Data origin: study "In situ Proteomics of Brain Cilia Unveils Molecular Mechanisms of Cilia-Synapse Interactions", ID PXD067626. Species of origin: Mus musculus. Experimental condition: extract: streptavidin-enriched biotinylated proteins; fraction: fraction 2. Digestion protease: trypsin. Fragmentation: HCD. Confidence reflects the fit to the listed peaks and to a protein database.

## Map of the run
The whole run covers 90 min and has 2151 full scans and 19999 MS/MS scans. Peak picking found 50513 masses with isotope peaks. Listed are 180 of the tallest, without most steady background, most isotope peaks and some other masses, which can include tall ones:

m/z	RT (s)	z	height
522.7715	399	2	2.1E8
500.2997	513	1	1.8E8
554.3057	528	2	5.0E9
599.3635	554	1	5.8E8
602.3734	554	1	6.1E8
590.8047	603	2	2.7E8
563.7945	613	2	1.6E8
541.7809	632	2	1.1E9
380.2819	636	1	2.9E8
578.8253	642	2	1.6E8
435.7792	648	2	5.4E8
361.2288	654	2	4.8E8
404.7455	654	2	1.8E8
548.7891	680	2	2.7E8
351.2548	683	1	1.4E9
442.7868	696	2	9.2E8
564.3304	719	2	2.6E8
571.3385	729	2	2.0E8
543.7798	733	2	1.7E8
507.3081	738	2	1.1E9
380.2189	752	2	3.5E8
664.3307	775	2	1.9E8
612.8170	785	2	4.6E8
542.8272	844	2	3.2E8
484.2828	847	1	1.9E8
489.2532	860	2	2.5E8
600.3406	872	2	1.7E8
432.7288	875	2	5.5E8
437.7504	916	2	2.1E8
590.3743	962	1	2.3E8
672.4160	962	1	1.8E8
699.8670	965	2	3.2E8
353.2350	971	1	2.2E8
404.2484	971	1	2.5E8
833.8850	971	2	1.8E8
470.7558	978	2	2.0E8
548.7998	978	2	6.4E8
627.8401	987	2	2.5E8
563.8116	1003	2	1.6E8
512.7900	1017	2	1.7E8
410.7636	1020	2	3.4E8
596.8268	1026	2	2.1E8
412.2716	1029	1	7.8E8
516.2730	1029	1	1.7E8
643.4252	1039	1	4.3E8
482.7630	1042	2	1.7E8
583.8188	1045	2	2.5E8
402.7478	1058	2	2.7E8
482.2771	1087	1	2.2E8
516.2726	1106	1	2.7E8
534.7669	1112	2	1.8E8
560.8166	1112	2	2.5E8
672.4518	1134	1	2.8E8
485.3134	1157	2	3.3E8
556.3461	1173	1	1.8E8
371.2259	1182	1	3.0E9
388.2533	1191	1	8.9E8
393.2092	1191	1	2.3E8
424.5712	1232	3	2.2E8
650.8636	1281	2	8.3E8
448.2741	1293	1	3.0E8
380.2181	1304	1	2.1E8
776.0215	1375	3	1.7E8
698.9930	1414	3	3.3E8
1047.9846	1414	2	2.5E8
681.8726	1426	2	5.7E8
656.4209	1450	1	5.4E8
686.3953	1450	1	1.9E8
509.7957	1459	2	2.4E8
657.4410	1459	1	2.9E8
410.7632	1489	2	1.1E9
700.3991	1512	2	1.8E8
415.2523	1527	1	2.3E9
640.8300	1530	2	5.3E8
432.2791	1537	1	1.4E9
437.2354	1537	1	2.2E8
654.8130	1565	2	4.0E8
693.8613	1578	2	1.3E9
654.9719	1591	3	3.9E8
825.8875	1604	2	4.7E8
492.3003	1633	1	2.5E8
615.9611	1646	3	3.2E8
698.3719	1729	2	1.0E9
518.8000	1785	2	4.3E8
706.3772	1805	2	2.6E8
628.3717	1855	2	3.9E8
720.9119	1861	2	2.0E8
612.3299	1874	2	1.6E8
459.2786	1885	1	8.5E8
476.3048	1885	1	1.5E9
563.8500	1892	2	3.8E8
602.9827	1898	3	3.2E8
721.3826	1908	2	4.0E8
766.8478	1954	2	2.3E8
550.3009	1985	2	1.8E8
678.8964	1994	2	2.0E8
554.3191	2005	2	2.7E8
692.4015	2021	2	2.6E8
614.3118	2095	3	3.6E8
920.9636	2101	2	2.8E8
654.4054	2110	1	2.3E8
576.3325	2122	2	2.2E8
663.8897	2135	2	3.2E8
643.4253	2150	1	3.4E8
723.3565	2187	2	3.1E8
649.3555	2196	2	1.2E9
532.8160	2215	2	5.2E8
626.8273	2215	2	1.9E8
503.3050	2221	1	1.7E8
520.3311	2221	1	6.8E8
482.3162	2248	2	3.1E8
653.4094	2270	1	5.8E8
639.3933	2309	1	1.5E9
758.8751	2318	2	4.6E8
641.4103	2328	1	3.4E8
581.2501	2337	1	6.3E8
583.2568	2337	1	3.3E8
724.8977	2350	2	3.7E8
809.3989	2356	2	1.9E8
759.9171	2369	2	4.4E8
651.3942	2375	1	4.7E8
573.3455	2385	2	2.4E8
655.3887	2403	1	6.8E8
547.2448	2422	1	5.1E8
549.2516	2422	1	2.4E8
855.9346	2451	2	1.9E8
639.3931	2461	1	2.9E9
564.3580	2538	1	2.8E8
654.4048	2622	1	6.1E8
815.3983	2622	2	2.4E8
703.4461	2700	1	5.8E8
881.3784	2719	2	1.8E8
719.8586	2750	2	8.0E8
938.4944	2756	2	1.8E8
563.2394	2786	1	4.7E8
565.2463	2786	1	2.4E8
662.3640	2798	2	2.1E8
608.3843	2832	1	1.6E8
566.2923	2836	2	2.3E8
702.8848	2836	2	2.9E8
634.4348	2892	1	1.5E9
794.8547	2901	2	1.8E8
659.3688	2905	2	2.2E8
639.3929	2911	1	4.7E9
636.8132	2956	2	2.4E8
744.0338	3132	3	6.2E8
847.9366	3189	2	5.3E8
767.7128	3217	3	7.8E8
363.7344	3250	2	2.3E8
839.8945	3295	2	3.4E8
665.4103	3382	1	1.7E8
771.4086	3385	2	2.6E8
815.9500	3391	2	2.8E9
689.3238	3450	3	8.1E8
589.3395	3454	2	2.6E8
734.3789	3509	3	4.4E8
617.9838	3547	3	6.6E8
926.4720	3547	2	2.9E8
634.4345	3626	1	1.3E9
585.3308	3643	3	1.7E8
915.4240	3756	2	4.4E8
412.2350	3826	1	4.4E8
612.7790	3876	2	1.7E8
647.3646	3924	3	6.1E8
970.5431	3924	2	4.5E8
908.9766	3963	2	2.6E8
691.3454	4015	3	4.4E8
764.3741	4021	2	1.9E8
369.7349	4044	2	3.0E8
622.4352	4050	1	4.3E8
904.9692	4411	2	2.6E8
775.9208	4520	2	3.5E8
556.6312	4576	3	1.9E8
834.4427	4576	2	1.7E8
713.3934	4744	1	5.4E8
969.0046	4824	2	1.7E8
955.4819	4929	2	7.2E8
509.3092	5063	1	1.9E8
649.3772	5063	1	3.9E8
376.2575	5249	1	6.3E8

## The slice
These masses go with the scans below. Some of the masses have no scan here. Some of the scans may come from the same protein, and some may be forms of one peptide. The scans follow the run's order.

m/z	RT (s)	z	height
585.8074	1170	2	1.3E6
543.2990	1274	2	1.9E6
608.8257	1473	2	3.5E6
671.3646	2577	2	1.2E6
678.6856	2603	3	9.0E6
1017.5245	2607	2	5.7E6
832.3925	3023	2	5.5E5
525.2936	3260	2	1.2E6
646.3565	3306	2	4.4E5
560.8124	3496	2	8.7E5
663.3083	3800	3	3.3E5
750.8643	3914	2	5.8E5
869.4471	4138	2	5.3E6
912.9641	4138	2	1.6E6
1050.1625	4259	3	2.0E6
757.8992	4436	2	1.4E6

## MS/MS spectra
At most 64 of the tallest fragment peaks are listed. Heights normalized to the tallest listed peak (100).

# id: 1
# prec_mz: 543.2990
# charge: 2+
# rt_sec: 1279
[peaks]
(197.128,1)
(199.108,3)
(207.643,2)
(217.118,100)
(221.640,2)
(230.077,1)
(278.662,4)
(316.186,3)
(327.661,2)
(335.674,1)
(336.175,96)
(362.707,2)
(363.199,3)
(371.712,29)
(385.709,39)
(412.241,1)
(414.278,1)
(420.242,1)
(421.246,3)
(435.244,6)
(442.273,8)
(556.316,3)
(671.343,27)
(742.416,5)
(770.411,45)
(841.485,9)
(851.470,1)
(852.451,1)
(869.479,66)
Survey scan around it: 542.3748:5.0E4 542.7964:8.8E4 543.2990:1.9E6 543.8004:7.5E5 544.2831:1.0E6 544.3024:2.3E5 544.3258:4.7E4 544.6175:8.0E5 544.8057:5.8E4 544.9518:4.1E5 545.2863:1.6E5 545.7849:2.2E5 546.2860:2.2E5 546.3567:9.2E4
Possible peptides:
* [TMTpro]-HNDVVPT, probability 98%
Protein: [Pyruvate dehydrogenase (acetyl-transferring)] kinase isozyme 2, mitochondrial (Pdk2, Q9JK42) (or a close relative)
Peak labels: 217.118 (y2) | 869.479 (b5) | 770.411 (b4) | 385.709 (b4^2) | 671.343 (b3) | 841.485 (a5) | 442.273 (b1) | 435.244 (b5^2) | 742.416 (a4) | 316.186 (y3) | 199.108 (y2-H2O) | 556.316 (b2) | 414.278 (a1) | 852.451 (b5-NH3) | 197.128 (internal VP) | 851.470 (b5-H2O) | 230.077 (internal ND)

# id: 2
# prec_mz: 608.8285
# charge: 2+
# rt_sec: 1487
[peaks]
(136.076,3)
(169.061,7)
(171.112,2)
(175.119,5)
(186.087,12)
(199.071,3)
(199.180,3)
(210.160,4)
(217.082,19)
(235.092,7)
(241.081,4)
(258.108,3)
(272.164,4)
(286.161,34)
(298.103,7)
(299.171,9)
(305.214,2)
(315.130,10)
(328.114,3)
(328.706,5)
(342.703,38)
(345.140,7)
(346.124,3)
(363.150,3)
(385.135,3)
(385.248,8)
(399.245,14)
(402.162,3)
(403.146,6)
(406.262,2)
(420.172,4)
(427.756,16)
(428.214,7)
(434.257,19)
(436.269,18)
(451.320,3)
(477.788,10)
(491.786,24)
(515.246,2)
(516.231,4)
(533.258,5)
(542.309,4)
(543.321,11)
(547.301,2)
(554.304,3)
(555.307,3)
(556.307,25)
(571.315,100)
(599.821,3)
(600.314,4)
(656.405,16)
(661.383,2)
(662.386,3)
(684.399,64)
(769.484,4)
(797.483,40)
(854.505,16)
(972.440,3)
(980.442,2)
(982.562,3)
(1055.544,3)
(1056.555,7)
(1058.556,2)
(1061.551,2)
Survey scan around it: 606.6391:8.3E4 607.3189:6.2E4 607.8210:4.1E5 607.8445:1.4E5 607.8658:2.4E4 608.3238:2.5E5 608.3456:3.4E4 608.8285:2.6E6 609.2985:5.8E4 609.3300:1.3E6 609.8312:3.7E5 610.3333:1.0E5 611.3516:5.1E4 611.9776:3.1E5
Possible peptides:
* [TMTpro]-EHIIGQES, probability 99%
Protein: Mitochondrial disaggregase (Clpb, Q60649)
Peak labels: 571.315 (b2) | 684.399 (b3) | 797.483 (b4) | 556.307 (b7^2) | 491.786 (b6^2) | 434.257 (b1) | 217.082 (y2-H2O) | 656.405 (a3) | 854.505 (b5) | 427.756 (b5^2) | 399.245 (b4^2) | 186.087 (internal GQ) | 543.321 (a2) | 315.130 (internal GQE) | 299.171 (internal IGQ) | 235.092 (y2) | 428.214 (internal IGQE) | 345.140 (y3-H2O) | 403.146 (y4-NH3) | 533.258 (y5) | 600.314 (p-NH3^2) | 420.172 (y4) | 516.231 (y5-NH3) | 769.484 (a4) | 599.821 (p-H2O^2) | 258.108 (internal QE) | 982.562 (b6) | 346.124 (y3-NH3) | 402.162 (y4-H2O) | 363.150 (y3) | 406.262 (a1) | 305.214 (cleaved tag) | 515.246 (y5-H2O) | 547.301 (b7-H2O^2) | 171.112 (internal IG)

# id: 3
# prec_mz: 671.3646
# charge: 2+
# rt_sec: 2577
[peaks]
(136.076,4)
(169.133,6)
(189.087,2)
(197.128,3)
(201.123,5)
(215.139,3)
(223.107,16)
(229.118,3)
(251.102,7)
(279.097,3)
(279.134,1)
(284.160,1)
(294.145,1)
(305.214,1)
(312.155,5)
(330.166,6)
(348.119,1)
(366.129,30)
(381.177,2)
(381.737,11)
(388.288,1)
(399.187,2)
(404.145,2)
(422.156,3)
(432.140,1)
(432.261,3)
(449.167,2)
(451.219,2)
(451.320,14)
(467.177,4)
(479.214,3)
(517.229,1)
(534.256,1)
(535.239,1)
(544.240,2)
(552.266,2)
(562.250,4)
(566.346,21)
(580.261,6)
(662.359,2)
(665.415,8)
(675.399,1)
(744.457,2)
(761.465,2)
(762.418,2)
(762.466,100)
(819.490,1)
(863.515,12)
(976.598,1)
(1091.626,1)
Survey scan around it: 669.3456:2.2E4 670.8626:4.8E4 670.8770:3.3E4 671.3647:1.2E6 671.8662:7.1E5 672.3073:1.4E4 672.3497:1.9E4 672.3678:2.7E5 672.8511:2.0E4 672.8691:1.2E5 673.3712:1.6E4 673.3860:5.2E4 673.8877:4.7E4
Possible peptides:
* SYDLTPVDK[TMTpro], probability 99%
Protein: Sec1 family domain-containing protein 1 (Scfd1, Q8BRF7)
Peak labels: 762.466 (y4) | 366.129 (b3) | 566.346 (y2) | 223.107 (a2) | 451.320 (y1) | 863.515 (y5) | 381.737 (y4^2) | 665.415 (y3) | 251.102 (b2) | 580.261 (b5) | 330.166 (internal DLT) | 169.133 (internal PV-CO) | 201.123 (internal DL-CO) | 312.155 (internal PVD) | 562.250 (b5-H2O) | 136.076 (Y immonium) | 279.097 (internal YD) | 229.118 (internal DL) | 215.139 (internal LT) | 197.128 (internal PV) | 432.261 (y5^2) | 479.214 (b4) | 451.219 (a4) | 662.359 (p-H2O^2) | 744.457 (y4-H2O) | 552.266 (a5) | 305.214 (cleaved tag) | 976.598 (y6) | 348.119 (b3-H2O) | 1091.626 (y7)

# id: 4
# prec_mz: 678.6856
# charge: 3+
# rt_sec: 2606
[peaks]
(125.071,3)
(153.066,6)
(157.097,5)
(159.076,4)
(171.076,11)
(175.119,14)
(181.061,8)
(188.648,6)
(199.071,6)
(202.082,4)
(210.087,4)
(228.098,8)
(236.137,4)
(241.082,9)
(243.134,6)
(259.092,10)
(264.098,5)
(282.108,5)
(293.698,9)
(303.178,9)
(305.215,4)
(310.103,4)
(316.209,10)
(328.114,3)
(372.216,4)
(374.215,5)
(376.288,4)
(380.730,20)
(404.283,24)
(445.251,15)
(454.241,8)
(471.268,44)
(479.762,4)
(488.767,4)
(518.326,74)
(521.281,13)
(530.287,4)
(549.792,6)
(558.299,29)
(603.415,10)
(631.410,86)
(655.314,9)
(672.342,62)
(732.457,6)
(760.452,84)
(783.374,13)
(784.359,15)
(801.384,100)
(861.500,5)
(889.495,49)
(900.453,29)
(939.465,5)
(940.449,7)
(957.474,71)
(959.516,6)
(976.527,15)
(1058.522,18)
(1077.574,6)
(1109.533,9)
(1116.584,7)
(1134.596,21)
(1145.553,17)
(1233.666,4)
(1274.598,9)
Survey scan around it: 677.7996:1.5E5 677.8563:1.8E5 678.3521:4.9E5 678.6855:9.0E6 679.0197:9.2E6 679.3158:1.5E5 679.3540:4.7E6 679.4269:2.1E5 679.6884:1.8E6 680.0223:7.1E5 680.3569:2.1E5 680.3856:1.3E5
Possible peptides:
* [TMTpro]-VNLEESTGVENSPAGAR, probability 99%
Protein: Sec1 family domain-containing protein 1 (Scfd1, Q8BRF7)
Peak labels: 801.384 (y8) | 631.410 (b3) | 760.452 (b4) | 518.326 (b2) | 957.474 (y10) | 672.342 (y7) | 889.495 (b5) | 471.268 (y5) | 558.299 (y6) | 900.453 (y9) | 404.283 (b1) | 1134.596 (b8) | 1058.522 (y11) | 1145.553 (y12) | 784.359 (y8-NH3) | 976.527 (b6) | 175.119 (y1) | 783.374 (y8-H2O) | 603.415 (a3) | 259.092 (internal EE) | 241.082 (internal EE-H2O) | 655.314 (y7-NH3) | 303.178 (y3) | 1274.598 (y13) | 454.241 (y5-NH3) | 940.449 (y10-NH3) | 1116.584 (b8-H2O) | 732.457 (a4) | 243.134 (internal LE) | 1077.574 (b7) | 374.215 (y4) | 861.500 (a5) | 157.097 (internal GV) | 939.465 (y10-H2O) | 1233.666 (b9) | 305.215 (cleaved tag) | 236.137 (y5^2) | 376.288 (a1) | 202.082 (internal NS) | 159.076 (internal TG)

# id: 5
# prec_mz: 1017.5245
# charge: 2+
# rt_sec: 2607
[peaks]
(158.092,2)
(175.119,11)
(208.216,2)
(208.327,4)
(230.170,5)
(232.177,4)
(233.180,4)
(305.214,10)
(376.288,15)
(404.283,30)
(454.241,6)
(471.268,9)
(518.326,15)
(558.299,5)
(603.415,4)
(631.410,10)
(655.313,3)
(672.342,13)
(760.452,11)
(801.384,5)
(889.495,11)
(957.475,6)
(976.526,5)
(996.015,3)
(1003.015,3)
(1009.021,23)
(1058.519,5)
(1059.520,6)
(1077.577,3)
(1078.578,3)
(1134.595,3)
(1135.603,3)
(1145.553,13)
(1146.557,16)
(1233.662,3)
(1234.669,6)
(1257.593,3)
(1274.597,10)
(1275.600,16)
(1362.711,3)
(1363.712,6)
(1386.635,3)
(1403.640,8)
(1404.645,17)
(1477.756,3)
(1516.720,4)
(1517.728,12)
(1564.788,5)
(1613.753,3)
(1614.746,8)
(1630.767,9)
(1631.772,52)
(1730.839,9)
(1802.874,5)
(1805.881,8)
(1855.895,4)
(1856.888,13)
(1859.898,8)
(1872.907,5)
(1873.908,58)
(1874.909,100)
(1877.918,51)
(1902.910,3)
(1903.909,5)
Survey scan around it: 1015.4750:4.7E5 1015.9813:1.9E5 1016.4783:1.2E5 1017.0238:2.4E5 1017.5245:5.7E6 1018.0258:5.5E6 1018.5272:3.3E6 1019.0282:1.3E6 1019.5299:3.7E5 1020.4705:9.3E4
The same neutral mass as scan 4, at another charge and at about the same time. The peaks in common include scan 4's y5, y6, y7, y8, y10, y11, y12 and y13.
Possible peptides:
* [TMTpro]-VNLEESTGVENSPAGAR, probability 99%
Protein: Sec1 family domain-containing protein 1 (Scfd1, Q8BRF7)
Peak labels: 404.283 (b1) | 1146.557 (y12 13C) | 518.326 (b2) | 376.288 (a1) | 1145.553 (y12) | 672.342 (y7) | 175.119 (y1) | 889.495 (b5) | 760.452 (b4) | 1274.597 (y13) | 305.214 (cleaved tag) | 631.410 (b3) | 471.268 (y5) | 1630.767 (y16) | 1403.640 (y14) | 957.475 (y10) | 454.241 (y5-NH3) | 1059.520 (y11 13C) | 801.384 (y8) | 1058.519 (y11) | 558.299 (y6) | 976.526 (b6) | 603.415 (a3) | 1516.720 (y15) | 1613.753 (y16-NH3) | 1135.603 (b8 13C) | 1233.662 (b9) | 1362.711 (b10) | 1078.578 (b7 13C) | 1077.577 (b7) | 1134.595 (b8) | 655.313 (y7-NH3) | 158.092 (y1-NH3)

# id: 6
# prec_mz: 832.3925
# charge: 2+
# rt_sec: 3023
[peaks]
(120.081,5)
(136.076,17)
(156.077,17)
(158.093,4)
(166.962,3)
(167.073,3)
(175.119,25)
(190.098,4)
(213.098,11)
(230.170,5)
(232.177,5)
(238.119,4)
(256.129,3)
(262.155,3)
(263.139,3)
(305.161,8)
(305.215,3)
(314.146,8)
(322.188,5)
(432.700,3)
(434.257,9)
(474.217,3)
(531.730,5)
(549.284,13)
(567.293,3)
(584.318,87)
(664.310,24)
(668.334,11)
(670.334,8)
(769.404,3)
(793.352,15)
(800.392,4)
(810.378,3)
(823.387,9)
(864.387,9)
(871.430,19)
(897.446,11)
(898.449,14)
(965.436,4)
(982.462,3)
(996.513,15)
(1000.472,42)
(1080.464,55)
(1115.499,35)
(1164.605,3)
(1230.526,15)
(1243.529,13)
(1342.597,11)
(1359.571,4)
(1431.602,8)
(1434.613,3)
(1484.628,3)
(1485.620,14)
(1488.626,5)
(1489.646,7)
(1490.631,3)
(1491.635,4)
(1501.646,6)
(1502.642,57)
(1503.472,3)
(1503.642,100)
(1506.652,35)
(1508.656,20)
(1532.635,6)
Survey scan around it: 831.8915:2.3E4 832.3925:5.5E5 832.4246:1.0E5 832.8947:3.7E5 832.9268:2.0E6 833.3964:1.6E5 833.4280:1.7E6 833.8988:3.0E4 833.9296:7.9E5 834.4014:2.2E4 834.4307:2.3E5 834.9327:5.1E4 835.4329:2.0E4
Possible peptides:
* [TMTpro]-EDDEATDYVFR, probability 99%
Protein: Small G protein signaling modulator 1 (Sgsm1, Q8BPQ7)
Peak labels: 584.318 (y4) | 1080.464 (b7) | 1000.472 (y8) | 1115.499 (y9) | 175.119 (y1) | 664.310 (b3) | 871.430 (y7) | 136.076 (Y immonium) | 793.352 (b4) | 1230.526 (y10) | 1243.529 (b8) | 549.284 (b2) | 1342.597 (b9) | 434.257 (b1) | 823.387 (p-H2O^2) | 864.387 (b5) | 305.161 (y2-NH3) | 120.081 (F immonium) | 322.188 (y2) | 800.392 (y6) | 158.093 (y1-NH3) | 965.436 (b6) | 982.462 (y8-H2O) | 567.293 (y4-NH3) | 263.139 (internal YV) | 305.215 (cleaved tag)

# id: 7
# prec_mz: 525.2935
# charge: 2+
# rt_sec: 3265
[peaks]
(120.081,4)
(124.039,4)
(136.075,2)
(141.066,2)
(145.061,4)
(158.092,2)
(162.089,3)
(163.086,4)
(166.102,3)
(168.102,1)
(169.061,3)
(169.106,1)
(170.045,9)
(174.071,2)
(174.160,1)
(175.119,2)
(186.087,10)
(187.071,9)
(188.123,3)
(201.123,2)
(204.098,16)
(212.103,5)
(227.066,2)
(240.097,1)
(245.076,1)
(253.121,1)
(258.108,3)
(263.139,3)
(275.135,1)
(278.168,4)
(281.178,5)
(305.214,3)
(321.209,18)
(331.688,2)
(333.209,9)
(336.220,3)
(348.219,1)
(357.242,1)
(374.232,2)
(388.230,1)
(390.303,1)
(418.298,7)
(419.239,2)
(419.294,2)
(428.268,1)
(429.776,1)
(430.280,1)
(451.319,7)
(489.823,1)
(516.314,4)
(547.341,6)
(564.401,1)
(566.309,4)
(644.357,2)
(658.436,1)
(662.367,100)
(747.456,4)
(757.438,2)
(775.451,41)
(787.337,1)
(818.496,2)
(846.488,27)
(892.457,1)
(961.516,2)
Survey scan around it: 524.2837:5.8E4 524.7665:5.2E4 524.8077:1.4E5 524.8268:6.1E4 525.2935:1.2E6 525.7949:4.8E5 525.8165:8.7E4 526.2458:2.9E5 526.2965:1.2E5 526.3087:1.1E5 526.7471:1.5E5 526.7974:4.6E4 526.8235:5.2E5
Possible peptides:
* [TMTpro]-LEDIANA, probability 95%
Protein: Sec1 family domain-containing protein 1 (Scfd1, Q8BRF7)
Peak labels: 662.367 (b3) | 775.451 (b4) | 846.488 (b5) | 204.098 (y2) | 186.087 (y2-H2O) | 187.071 (y2-NH3) | 418.298 (b1) | 547.341 (b2) | 747.456 (a4) | 258.108 (y3-NH3) | 305.214 (cleaved tag) | 644.357 (b3-H2O) | 818.496 (a5) | 227.066 (internal ED-H2O) | 757.438 (b4-H2O) | 275.135 (y3) | 390.303 (a1) | 245.076 (internal ED)

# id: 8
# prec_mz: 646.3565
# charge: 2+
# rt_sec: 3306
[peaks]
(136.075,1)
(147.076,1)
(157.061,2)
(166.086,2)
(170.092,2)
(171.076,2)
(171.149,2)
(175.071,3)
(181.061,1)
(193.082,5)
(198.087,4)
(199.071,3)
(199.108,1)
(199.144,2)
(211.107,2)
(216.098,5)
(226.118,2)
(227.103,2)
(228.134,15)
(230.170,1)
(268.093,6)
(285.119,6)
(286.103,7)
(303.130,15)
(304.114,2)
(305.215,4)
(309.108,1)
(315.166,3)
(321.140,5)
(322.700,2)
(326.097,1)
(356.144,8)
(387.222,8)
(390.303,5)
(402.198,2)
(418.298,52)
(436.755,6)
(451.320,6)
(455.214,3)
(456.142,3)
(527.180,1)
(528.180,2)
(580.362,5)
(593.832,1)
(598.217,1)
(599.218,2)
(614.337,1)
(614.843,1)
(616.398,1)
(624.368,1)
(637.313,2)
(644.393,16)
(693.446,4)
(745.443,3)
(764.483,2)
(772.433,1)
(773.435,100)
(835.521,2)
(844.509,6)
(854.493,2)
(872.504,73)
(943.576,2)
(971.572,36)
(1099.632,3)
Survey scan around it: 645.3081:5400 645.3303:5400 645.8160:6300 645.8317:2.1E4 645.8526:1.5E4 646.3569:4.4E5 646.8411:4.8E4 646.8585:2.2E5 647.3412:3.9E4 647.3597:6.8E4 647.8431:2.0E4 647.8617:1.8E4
Possible peptides:
* [TMTpro]-LPEEVVQSS, probability 99%
Protein: Dihydroxyacetone phosphate acyltransferase (Gnpat, P98192)
Peak labels: 773.435 (b4) | 872.504 (b5) | 418.298 (b1) | 971.572 (b6) | 644.393 (b3) | 303.130 (y3-H2O) | 228.134 (internal VQ) | 356.144 (internal PEE) | 844.509 (a5) | 390.303 (a1) | 321.140 (y3) | 193.082 (y2) | 216.098 (internal QS) | 198.087 (internal QS-H2O) | 305.215 (cleaved tag) | 1099.632 (b7) | 745.443 (a4) | 175.071 (y2-H2O) | 315.166 (internal VQS) | 455.214 (internal PEEV) | 304.114 (y3-NH3) | 227.103 (internal PE) | 943.576 (a6) | 854.493 (b5-H2O) | 402.198 (y4-H2O) | 171.149 (internal VV-CO) | 199.144 (internal VV) | 199.108 (internal PE-CO) | 616.398 (a3)

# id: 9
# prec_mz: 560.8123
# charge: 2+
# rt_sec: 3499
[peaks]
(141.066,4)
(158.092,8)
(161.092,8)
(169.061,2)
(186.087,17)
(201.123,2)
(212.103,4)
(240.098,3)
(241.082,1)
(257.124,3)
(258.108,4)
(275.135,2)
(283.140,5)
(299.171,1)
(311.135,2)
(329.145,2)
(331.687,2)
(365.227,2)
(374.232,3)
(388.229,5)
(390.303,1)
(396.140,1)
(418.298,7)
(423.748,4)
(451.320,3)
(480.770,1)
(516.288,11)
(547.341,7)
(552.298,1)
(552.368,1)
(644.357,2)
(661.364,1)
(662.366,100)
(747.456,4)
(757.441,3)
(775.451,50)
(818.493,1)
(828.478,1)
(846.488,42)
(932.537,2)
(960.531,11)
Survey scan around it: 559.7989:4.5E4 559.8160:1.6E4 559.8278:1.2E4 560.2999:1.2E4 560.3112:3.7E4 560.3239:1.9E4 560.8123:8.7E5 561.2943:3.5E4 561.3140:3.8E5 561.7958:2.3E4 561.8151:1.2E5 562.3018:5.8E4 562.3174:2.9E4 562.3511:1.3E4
Compared with scan 7, the neutral mass is about 71.04 Da heavier. The peaks in common include that scan's b1, b2, b3, b4 and b5. Moved by the same mass: scan 7's y2 to 275.135 (y3 here).
Possible peptides:
* [TMTpro]-LEDIANAA, probability 99%
Protein: Sec1 family domain-containing protein 1 (Scfd1, Q8BRF7)
Peak labels: 662.366 (b3) | 775.451 (b4) | 846.488 (b5) | 186.087 (internal AN) | 960.531 (b6) | 158.092 (internal AN-CO) | 161.092 (y2) | 418.298 (b1) | 547.341 (b2) | 747.456 (a4) | 258.108 (y3-NH3) | 257.124 (y3-H2O) | 757.441 (b4-H2O) | 644.357 (b3-H2O) | 275.135 (y3) | 329.145 (y4-NH3) | 932.537 (a6) | 828.478 (b5-H2O) | 818.493 (a5) | 299.171 (internal IAN) | 390.303 (a1) | 552.298 (p-NH3^2)

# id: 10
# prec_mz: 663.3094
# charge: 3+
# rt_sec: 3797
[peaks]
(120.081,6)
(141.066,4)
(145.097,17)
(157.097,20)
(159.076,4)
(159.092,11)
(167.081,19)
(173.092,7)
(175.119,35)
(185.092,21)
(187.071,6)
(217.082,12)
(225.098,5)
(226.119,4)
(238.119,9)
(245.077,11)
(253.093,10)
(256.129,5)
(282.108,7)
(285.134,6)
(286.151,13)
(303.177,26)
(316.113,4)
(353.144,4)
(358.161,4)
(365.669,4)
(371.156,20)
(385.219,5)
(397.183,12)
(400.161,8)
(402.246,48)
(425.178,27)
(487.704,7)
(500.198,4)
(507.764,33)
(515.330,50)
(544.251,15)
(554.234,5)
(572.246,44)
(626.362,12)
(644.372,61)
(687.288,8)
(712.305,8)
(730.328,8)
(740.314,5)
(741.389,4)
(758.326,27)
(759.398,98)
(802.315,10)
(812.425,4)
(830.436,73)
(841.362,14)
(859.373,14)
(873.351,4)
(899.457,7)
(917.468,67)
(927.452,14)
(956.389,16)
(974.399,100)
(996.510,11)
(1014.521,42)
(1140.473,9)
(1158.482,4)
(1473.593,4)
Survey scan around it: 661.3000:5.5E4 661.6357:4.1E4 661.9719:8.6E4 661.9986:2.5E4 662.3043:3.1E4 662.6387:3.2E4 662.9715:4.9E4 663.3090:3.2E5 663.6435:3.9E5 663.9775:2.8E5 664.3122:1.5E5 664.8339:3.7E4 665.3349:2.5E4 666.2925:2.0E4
Possible peptides:
* TADHFWTDPSADELVQR, probability 99%
Protein: Small G protein signaling modulator 1 (Sgsm1, Q8BPQ7)
Peak labels: 974.399 (b8) | 759.398 (y6) | 830.436 (y7) | 917.468 (y8) | 644.372 (y5) | 515.330 (y4) | 402.246 (y3) | 572.246 (b5) | 1014.521 (y9) | 175.119 (y1) | 507.764 (y9^2) | 758.326 (b6) | 425.178 (b4) | 303.177 (y2) | 185.092 (internal PS) | 371.156 (internal DPSA) | 157.097 (internal PS-CO) | 167.081 (internal PS-H2O) | 145.097 (a2) | 956.389 (b8-H2O) | 544.251 (a5) | 859.373 (b7) | 841.362 (b7-H2O) | 286.151 (y2-NH3) | 397.183 (a4) | 217.082 (internal TD) | 626.362 (y5-H2O) | 159.092 (W immonium) | 996.510 (y9-H2O) | 245.077 (internal DE) | 253.093 (internal DH) | 1140.473 (b10-H2O) | 238.119 (internal PSA-H2O) | 730.328 (a6) | 400.161 (internal DHF) | 487.704 (b8^2) | 173.092 (b2) | 899.457 (y8-H2O) | 285.134 (internal HF) | 187.071 (internal AD) | 120.081 (F immonium) | 554.234 (b5-H2O) | 225.098 (internal DH-CO) | 385.219 (y3-NH3) | 740.314 (b6-H2O) | 256.129 (internal PSA) | 141.066 (internal SA-H2O) | 741.389 (y6-H2O) | 358.161 (internal DEL) | 159.076 (internal SA) | 316.113 (internal ADE) | 500.198 (internal PSADE) | 1473.593 (b13) | 1158.482 (b10) | 812.425 (y7-H2O)

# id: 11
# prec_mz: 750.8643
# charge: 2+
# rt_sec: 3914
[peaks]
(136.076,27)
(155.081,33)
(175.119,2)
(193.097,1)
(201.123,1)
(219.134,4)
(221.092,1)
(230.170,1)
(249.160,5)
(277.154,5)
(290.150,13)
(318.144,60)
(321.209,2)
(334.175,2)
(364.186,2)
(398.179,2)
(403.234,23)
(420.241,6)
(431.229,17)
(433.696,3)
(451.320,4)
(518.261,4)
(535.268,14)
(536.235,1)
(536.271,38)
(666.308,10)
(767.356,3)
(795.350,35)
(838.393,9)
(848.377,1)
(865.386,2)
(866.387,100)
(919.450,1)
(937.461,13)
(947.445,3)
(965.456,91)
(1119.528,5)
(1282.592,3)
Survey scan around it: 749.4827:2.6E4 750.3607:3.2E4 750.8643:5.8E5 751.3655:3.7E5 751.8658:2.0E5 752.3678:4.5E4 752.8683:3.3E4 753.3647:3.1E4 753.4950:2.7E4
Possible peptides:
* [TMTpro]-DDMEAVPGYLS, probability 99%
Protein: Small G protein signaling modulator 1 (Sgsm1, Q8BPQ7)
Peak labels: 866.387 (b5) | 965.456 (b6) | 318.144 (internal PGY) | 536.271 (y5) | 795.350 (b4) | 155.081 (internal PG) | 136.076 (Y immonium) | 431.229 (internal PGYL) | 535.268 (b2) | 937.461 (a6) | 666.308 (b3) | 838.393 (a5) | 420.241 (b1) | 1119.528 (b8) | 249.160 (internal YL-CO) | 277.154 (internal YL) | 518.261 (y5-H2O) | 219.134 (y2) | 767.356 (a4) | 947.445 (b6-H2O) | 1282.592 (b9) | 364.186 (y3-H2O) | 334.175 (internal GYL) | 221.092 (internal GY) | 848.377 (b5-H2O) | 201.123 (y2-H2O) | 193.097 (internal GY-CO)

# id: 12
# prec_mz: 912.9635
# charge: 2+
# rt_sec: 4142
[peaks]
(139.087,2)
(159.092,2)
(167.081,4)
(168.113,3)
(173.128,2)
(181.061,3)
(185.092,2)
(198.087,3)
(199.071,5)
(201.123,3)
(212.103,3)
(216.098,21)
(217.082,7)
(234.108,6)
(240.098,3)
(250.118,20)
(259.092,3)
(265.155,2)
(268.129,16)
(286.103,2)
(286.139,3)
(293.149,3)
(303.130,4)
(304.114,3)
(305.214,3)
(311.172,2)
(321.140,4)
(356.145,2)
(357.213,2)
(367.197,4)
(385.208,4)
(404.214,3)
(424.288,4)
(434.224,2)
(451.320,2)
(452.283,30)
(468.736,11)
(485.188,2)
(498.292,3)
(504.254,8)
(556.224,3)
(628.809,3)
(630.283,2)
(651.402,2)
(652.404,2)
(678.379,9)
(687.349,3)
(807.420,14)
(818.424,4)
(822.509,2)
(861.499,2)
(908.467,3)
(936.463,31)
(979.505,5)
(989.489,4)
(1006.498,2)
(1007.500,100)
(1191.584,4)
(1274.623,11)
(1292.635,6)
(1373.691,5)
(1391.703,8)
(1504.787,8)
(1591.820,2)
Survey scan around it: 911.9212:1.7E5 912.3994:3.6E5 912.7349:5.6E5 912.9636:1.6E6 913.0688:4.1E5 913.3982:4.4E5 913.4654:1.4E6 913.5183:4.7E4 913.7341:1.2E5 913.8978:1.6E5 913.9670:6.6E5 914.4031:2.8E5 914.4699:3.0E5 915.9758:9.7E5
Possible peptides:
* [TMTpro]-FPEEEAPSTVLSQS, probability 99%
Protein: Dolichyl-diphosphooligosaccharide--protein glycosyltransferase subunit 2 (Rpn2, Q9DBG6)
Peak labels: 1007.500 (b6) | 936.463 (b5) | 452.283 (b1) | 216.098 (y2-H2O) | 268.129 (internal PST-H2O) | 807.420 (b4) | 1274.623 (b9-H2O) | 678.379 (b3) | 1391.703 (b10) | 1504.787 (b11) | 217.082 (y2-NH3) | 1292.635 (b9) | 234.108 (y2) | 979.505 (a6) | 1373.691 (b10-H2O) | 989.489 (b6-H2O) | 167.081 (internal PS-H2O) | 424.288 (a1) | 321.140 (y3) | 1191.584 (b8) | 303.130 (y3-H2O) | 385.208 (internal PSTV) | 818.424 (y8) | 498.292 (internal PSTVL) | 201.123 (internal TV) | 304.114 (y3-NH3) | 556.224 (internal PEEEA) | 908.467 (a5) | 286.139 (internal PST) | 259.092 (internal EE) | 305.214 (cleaved tag) | 173.128 (internal TV-CO) | 185.092 (internal PS) | 485.188 (internal PEEE) | 434.224 (y4) | 356.145 (internal PEE) | 1591.820 (b12)

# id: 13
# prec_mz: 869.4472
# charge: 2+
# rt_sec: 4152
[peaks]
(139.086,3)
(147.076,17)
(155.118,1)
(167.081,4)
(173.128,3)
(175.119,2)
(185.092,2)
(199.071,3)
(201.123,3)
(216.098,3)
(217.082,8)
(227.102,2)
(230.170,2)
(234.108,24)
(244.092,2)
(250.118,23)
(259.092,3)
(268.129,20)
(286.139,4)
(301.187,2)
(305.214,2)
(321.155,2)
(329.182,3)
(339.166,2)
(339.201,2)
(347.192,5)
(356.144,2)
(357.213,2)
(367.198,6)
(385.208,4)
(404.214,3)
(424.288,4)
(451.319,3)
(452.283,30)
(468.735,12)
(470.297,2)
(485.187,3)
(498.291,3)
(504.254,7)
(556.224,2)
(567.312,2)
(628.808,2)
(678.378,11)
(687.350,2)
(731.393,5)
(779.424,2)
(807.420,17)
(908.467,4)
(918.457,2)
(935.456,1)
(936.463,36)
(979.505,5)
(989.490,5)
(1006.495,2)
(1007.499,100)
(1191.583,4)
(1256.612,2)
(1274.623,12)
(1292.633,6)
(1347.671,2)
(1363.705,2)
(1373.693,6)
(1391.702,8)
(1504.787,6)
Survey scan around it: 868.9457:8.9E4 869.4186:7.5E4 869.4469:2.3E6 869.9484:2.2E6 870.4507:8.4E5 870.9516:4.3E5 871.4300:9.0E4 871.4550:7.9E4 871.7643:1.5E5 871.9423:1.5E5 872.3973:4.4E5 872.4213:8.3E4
Against scan 12, the neutral mass is about 87.03 Da lighter. The two peak together, so the shorter may have broken off the longer in the ion source. Recurring here: scan 12's b3, b4, b5, b6, b8, b9, b10 and b11. Shifted by that mass: scan 12's y2 to 147.076 (y1 here), y3 to 234.108 (y2 here), y4 to 347.192 (y3 here), y8 to 731.393 (y7 here).
Possible peptides:
* [TMTpro]-FPEEEAPSTVLSQ, probability 99%
Protein: Dolichyl-diphosphooligosaccharide--protein glycosyltransferase subunit 2 (Rpn2, Q9DBG6)
Peak labels: 1007.499 (b6) | 936.463 (b5) | 452.283 (b1) | 234.108 (y2) | 268.129 (internal PST-H2O) | 147.076 (y1) | 807.420 (b4) | 1274.623 (b9-H2O) | 678.378 (b3) | 1391.702 (b10) | 217.082 (y2-NH3) | 1373.693 (b10-H2O) | 1504.787 (b11) | 1292.633 (b9) | 979.505 (a6) | 347.192 (y3) | 989.490 (b6-H2O) | 731.393 (y7) | 424.288 (a1) | 286.139 (internal PST) | 908.467 (a5) | 1191.583 (b8) | 167.081 (internal PS-H2O) | 385.208 (internal PSTV) | 201.123 (internal TV) | 485.187 (internal PEEE) | 216.098 (y2-H2O) | 329.182 (y3-H2O) | 498.291 (internal PSTVL) | 259.092 (internal EE) | 173.128 (internal TV-CO) | 305.214 (cleaved tag) | 1363.705 (a10) | 227.102 (internal PE) | 185.092 (internal PS) | 918.457 (b5-H2O) | 356.144 (internal PEE) | 556.224 (internal PEEEA) | 779.424 (a4)

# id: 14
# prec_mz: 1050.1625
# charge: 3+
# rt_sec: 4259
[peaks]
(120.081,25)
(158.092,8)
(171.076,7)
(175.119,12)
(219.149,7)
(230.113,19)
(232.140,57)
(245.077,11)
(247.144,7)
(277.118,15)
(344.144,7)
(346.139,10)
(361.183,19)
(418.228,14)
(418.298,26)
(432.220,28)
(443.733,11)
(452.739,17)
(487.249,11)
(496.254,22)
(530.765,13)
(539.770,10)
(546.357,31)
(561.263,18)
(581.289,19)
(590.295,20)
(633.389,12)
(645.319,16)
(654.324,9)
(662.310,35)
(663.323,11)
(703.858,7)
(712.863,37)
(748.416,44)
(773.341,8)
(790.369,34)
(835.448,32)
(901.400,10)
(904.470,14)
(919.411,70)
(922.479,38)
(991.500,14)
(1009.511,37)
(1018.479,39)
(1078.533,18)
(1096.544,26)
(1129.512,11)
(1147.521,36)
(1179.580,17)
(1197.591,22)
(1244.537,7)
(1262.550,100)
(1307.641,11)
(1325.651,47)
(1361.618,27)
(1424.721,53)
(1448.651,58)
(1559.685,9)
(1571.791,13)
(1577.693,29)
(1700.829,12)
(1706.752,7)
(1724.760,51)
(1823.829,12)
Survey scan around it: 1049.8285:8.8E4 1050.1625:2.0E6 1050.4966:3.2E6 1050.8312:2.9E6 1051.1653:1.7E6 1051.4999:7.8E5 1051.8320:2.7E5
Possible peptides:
* [TMTpro]-LQSDSSSSTQVFESVDEVEQTEAEGR, probability 99%
Protein: Small G protein signaling modulator 1 (Sgsm1, Q8BPQ7)
Peak labels: 1262.550 (y11) | 919.411 (y8) | 1448.651 (y13) | 232.140 (y2) | 1424.721 (b11) | 1724.760 (y15) | 1325.651 (b10) | 748.416 (b4) | 1018.479 (y9) | 922.479 (b6) | 1009.511 (b7) | 1147.521 (y10) | 662.310 (y6) | 790.369 (y7) | 835.448 (b5) | 546.357 (b2) | 1577.693 (y14) | 432.220 (y4) | 1361.618 (y12) | 418.298 (b1) | 1096.544 (b8) | 120.081 (F immonium) | 1197.591 (b9) | 230.113 (internal TQ) | 361.183 (y3) | 1078.533 (b8-H2O) | 561.263 (y5) | 1179.580 (b9-H2O) | 277.118 (internal FE) | 904.470 (b6-H2O) | 991.500 (b7-H2O) | 1571.791 (b12) | 175.119 (y1) | 1700.829 (b13) | 1823.829 (y16) | 633.389 (b3) | 245.077 (internal DE) | 1129.512 (y10-H2O) | 1307.641 (b10-H2O) | 901.400 (y8-H2O) | 1559.685 (y14-H2O) | 773.341 (y7-NH3) | 158.092 (y1-NH3) | 219.149 (internal VF-CO) | 1706.752 (y15-H2O) | 1244.537 (y11-H2O) | 247.144 (internal VF) | 344.144 (internal VDE)

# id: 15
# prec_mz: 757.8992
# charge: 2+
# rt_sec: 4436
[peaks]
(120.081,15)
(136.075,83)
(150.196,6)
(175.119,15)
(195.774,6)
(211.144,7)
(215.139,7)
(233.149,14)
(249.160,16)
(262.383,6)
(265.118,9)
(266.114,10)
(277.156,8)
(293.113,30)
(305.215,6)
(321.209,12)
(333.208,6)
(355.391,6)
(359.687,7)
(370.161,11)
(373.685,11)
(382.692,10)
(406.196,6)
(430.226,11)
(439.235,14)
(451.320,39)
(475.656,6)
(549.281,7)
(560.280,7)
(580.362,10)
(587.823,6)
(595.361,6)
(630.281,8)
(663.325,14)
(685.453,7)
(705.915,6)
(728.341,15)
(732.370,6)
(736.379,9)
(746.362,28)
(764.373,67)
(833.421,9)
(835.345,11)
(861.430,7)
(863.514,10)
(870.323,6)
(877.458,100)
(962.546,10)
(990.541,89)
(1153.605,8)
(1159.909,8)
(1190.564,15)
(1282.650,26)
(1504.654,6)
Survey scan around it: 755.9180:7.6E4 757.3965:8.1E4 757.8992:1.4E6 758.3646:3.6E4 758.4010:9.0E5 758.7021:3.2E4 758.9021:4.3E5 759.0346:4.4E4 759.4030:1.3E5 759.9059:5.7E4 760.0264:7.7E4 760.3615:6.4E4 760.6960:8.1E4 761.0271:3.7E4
Possible peptides:
* [TMTpro]-EDNTLLYEIT, probability 99%
Protein: WASH complex subunit 5 (Washc5, Q8C2E7)
Peak labels: 877.458 (b5) | 990.541 (b6) | 136.075 (Y immonium) | 764.373 (b4) | 293.113 (internal YE) | 746.362 (b4-H2O) | 1282.650 (b8) | 249.160 (internal LY-CO) | 233.149 (y2) | 663.325 (b3) | 962.546 (a6) | 736.379 (a4) | 265.118 (internal YE-CO) | 1153.605 (b7) | 277.156 (internal LY) | 549.281 (b2) | 215.139 (y2-H2O) | 406.196 (internal LYE) | 305.215 (cleaved tag)

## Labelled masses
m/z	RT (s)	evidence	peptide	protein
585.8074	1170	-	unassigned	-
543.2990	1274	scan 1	[TMTpro]-HNDVVPT	Pdk2 (or a close relative)
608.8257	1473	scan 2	[TMTpro]-EHIIGQES	Clpb
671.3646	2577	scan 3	SYDLTPVDK[TMTpro]	Scfd1
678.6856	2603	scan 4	[TMTpro]-VNLEESTGVENSPAGAR	Scfd1
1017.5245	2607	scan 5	[TMTpro]-VNLEESTGVENSPAGAR	Scfd1
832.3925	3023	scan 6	[TMTpro]-EDDEATDYVFR	Sgsm1
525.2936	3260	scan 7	[TMTpro]-LEDIANA	Scfd1
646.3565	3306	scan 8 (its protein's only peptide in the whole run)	[TMTpro]-LPEEVVQSS	Gnpat (rests on one peptide)
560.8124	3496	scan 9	[TMTpro]-LEDIANAA	Scfd1
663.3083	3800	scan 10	TADHFWTDPSADELVQR	Sgsm1
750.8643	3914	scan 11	[TMTpro]-DDMEAVPGYLS	Sgsm1
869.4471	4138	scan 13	[TMTpro]-FPEEEAPSTVLSQ	Rpn2
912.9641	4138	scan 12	[TMTpro]-FPEEEAPSTVLSQS	Rpn2
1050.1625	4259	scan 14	[TMTpro]-LQSDSSSSTQVFESVDEVEQTEAEGR	Sgsm1
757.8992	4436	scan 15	[TMTpro]-EDNTLLYEIT	Washc5

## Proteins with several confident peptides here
- Scans 3, 4, 5, 7 and 9: 4 peptides of Sec1 family domain-containing protein 1 (Scfd1, Q8BRF7). These scans cover residues 124-131, 289-305 and 313-321 of its 639 residues.
- Scans 6, 10, 11 and 14: 4 peptides of Small G protein signaling modulator 1 (Sgsm1, Q8BPQ7). These scans cover residues 187-203, 269-279, 410-420 and 665-690 of its 1093 residues.
- Scans 12 and 13: 2 peptides of Dolichyl-diphosphooligosaccharide--protein glycosyltransferase subunit 2 (Rpn2, Q9DBG6). These scans cover residues 505-518 of its 631 residues.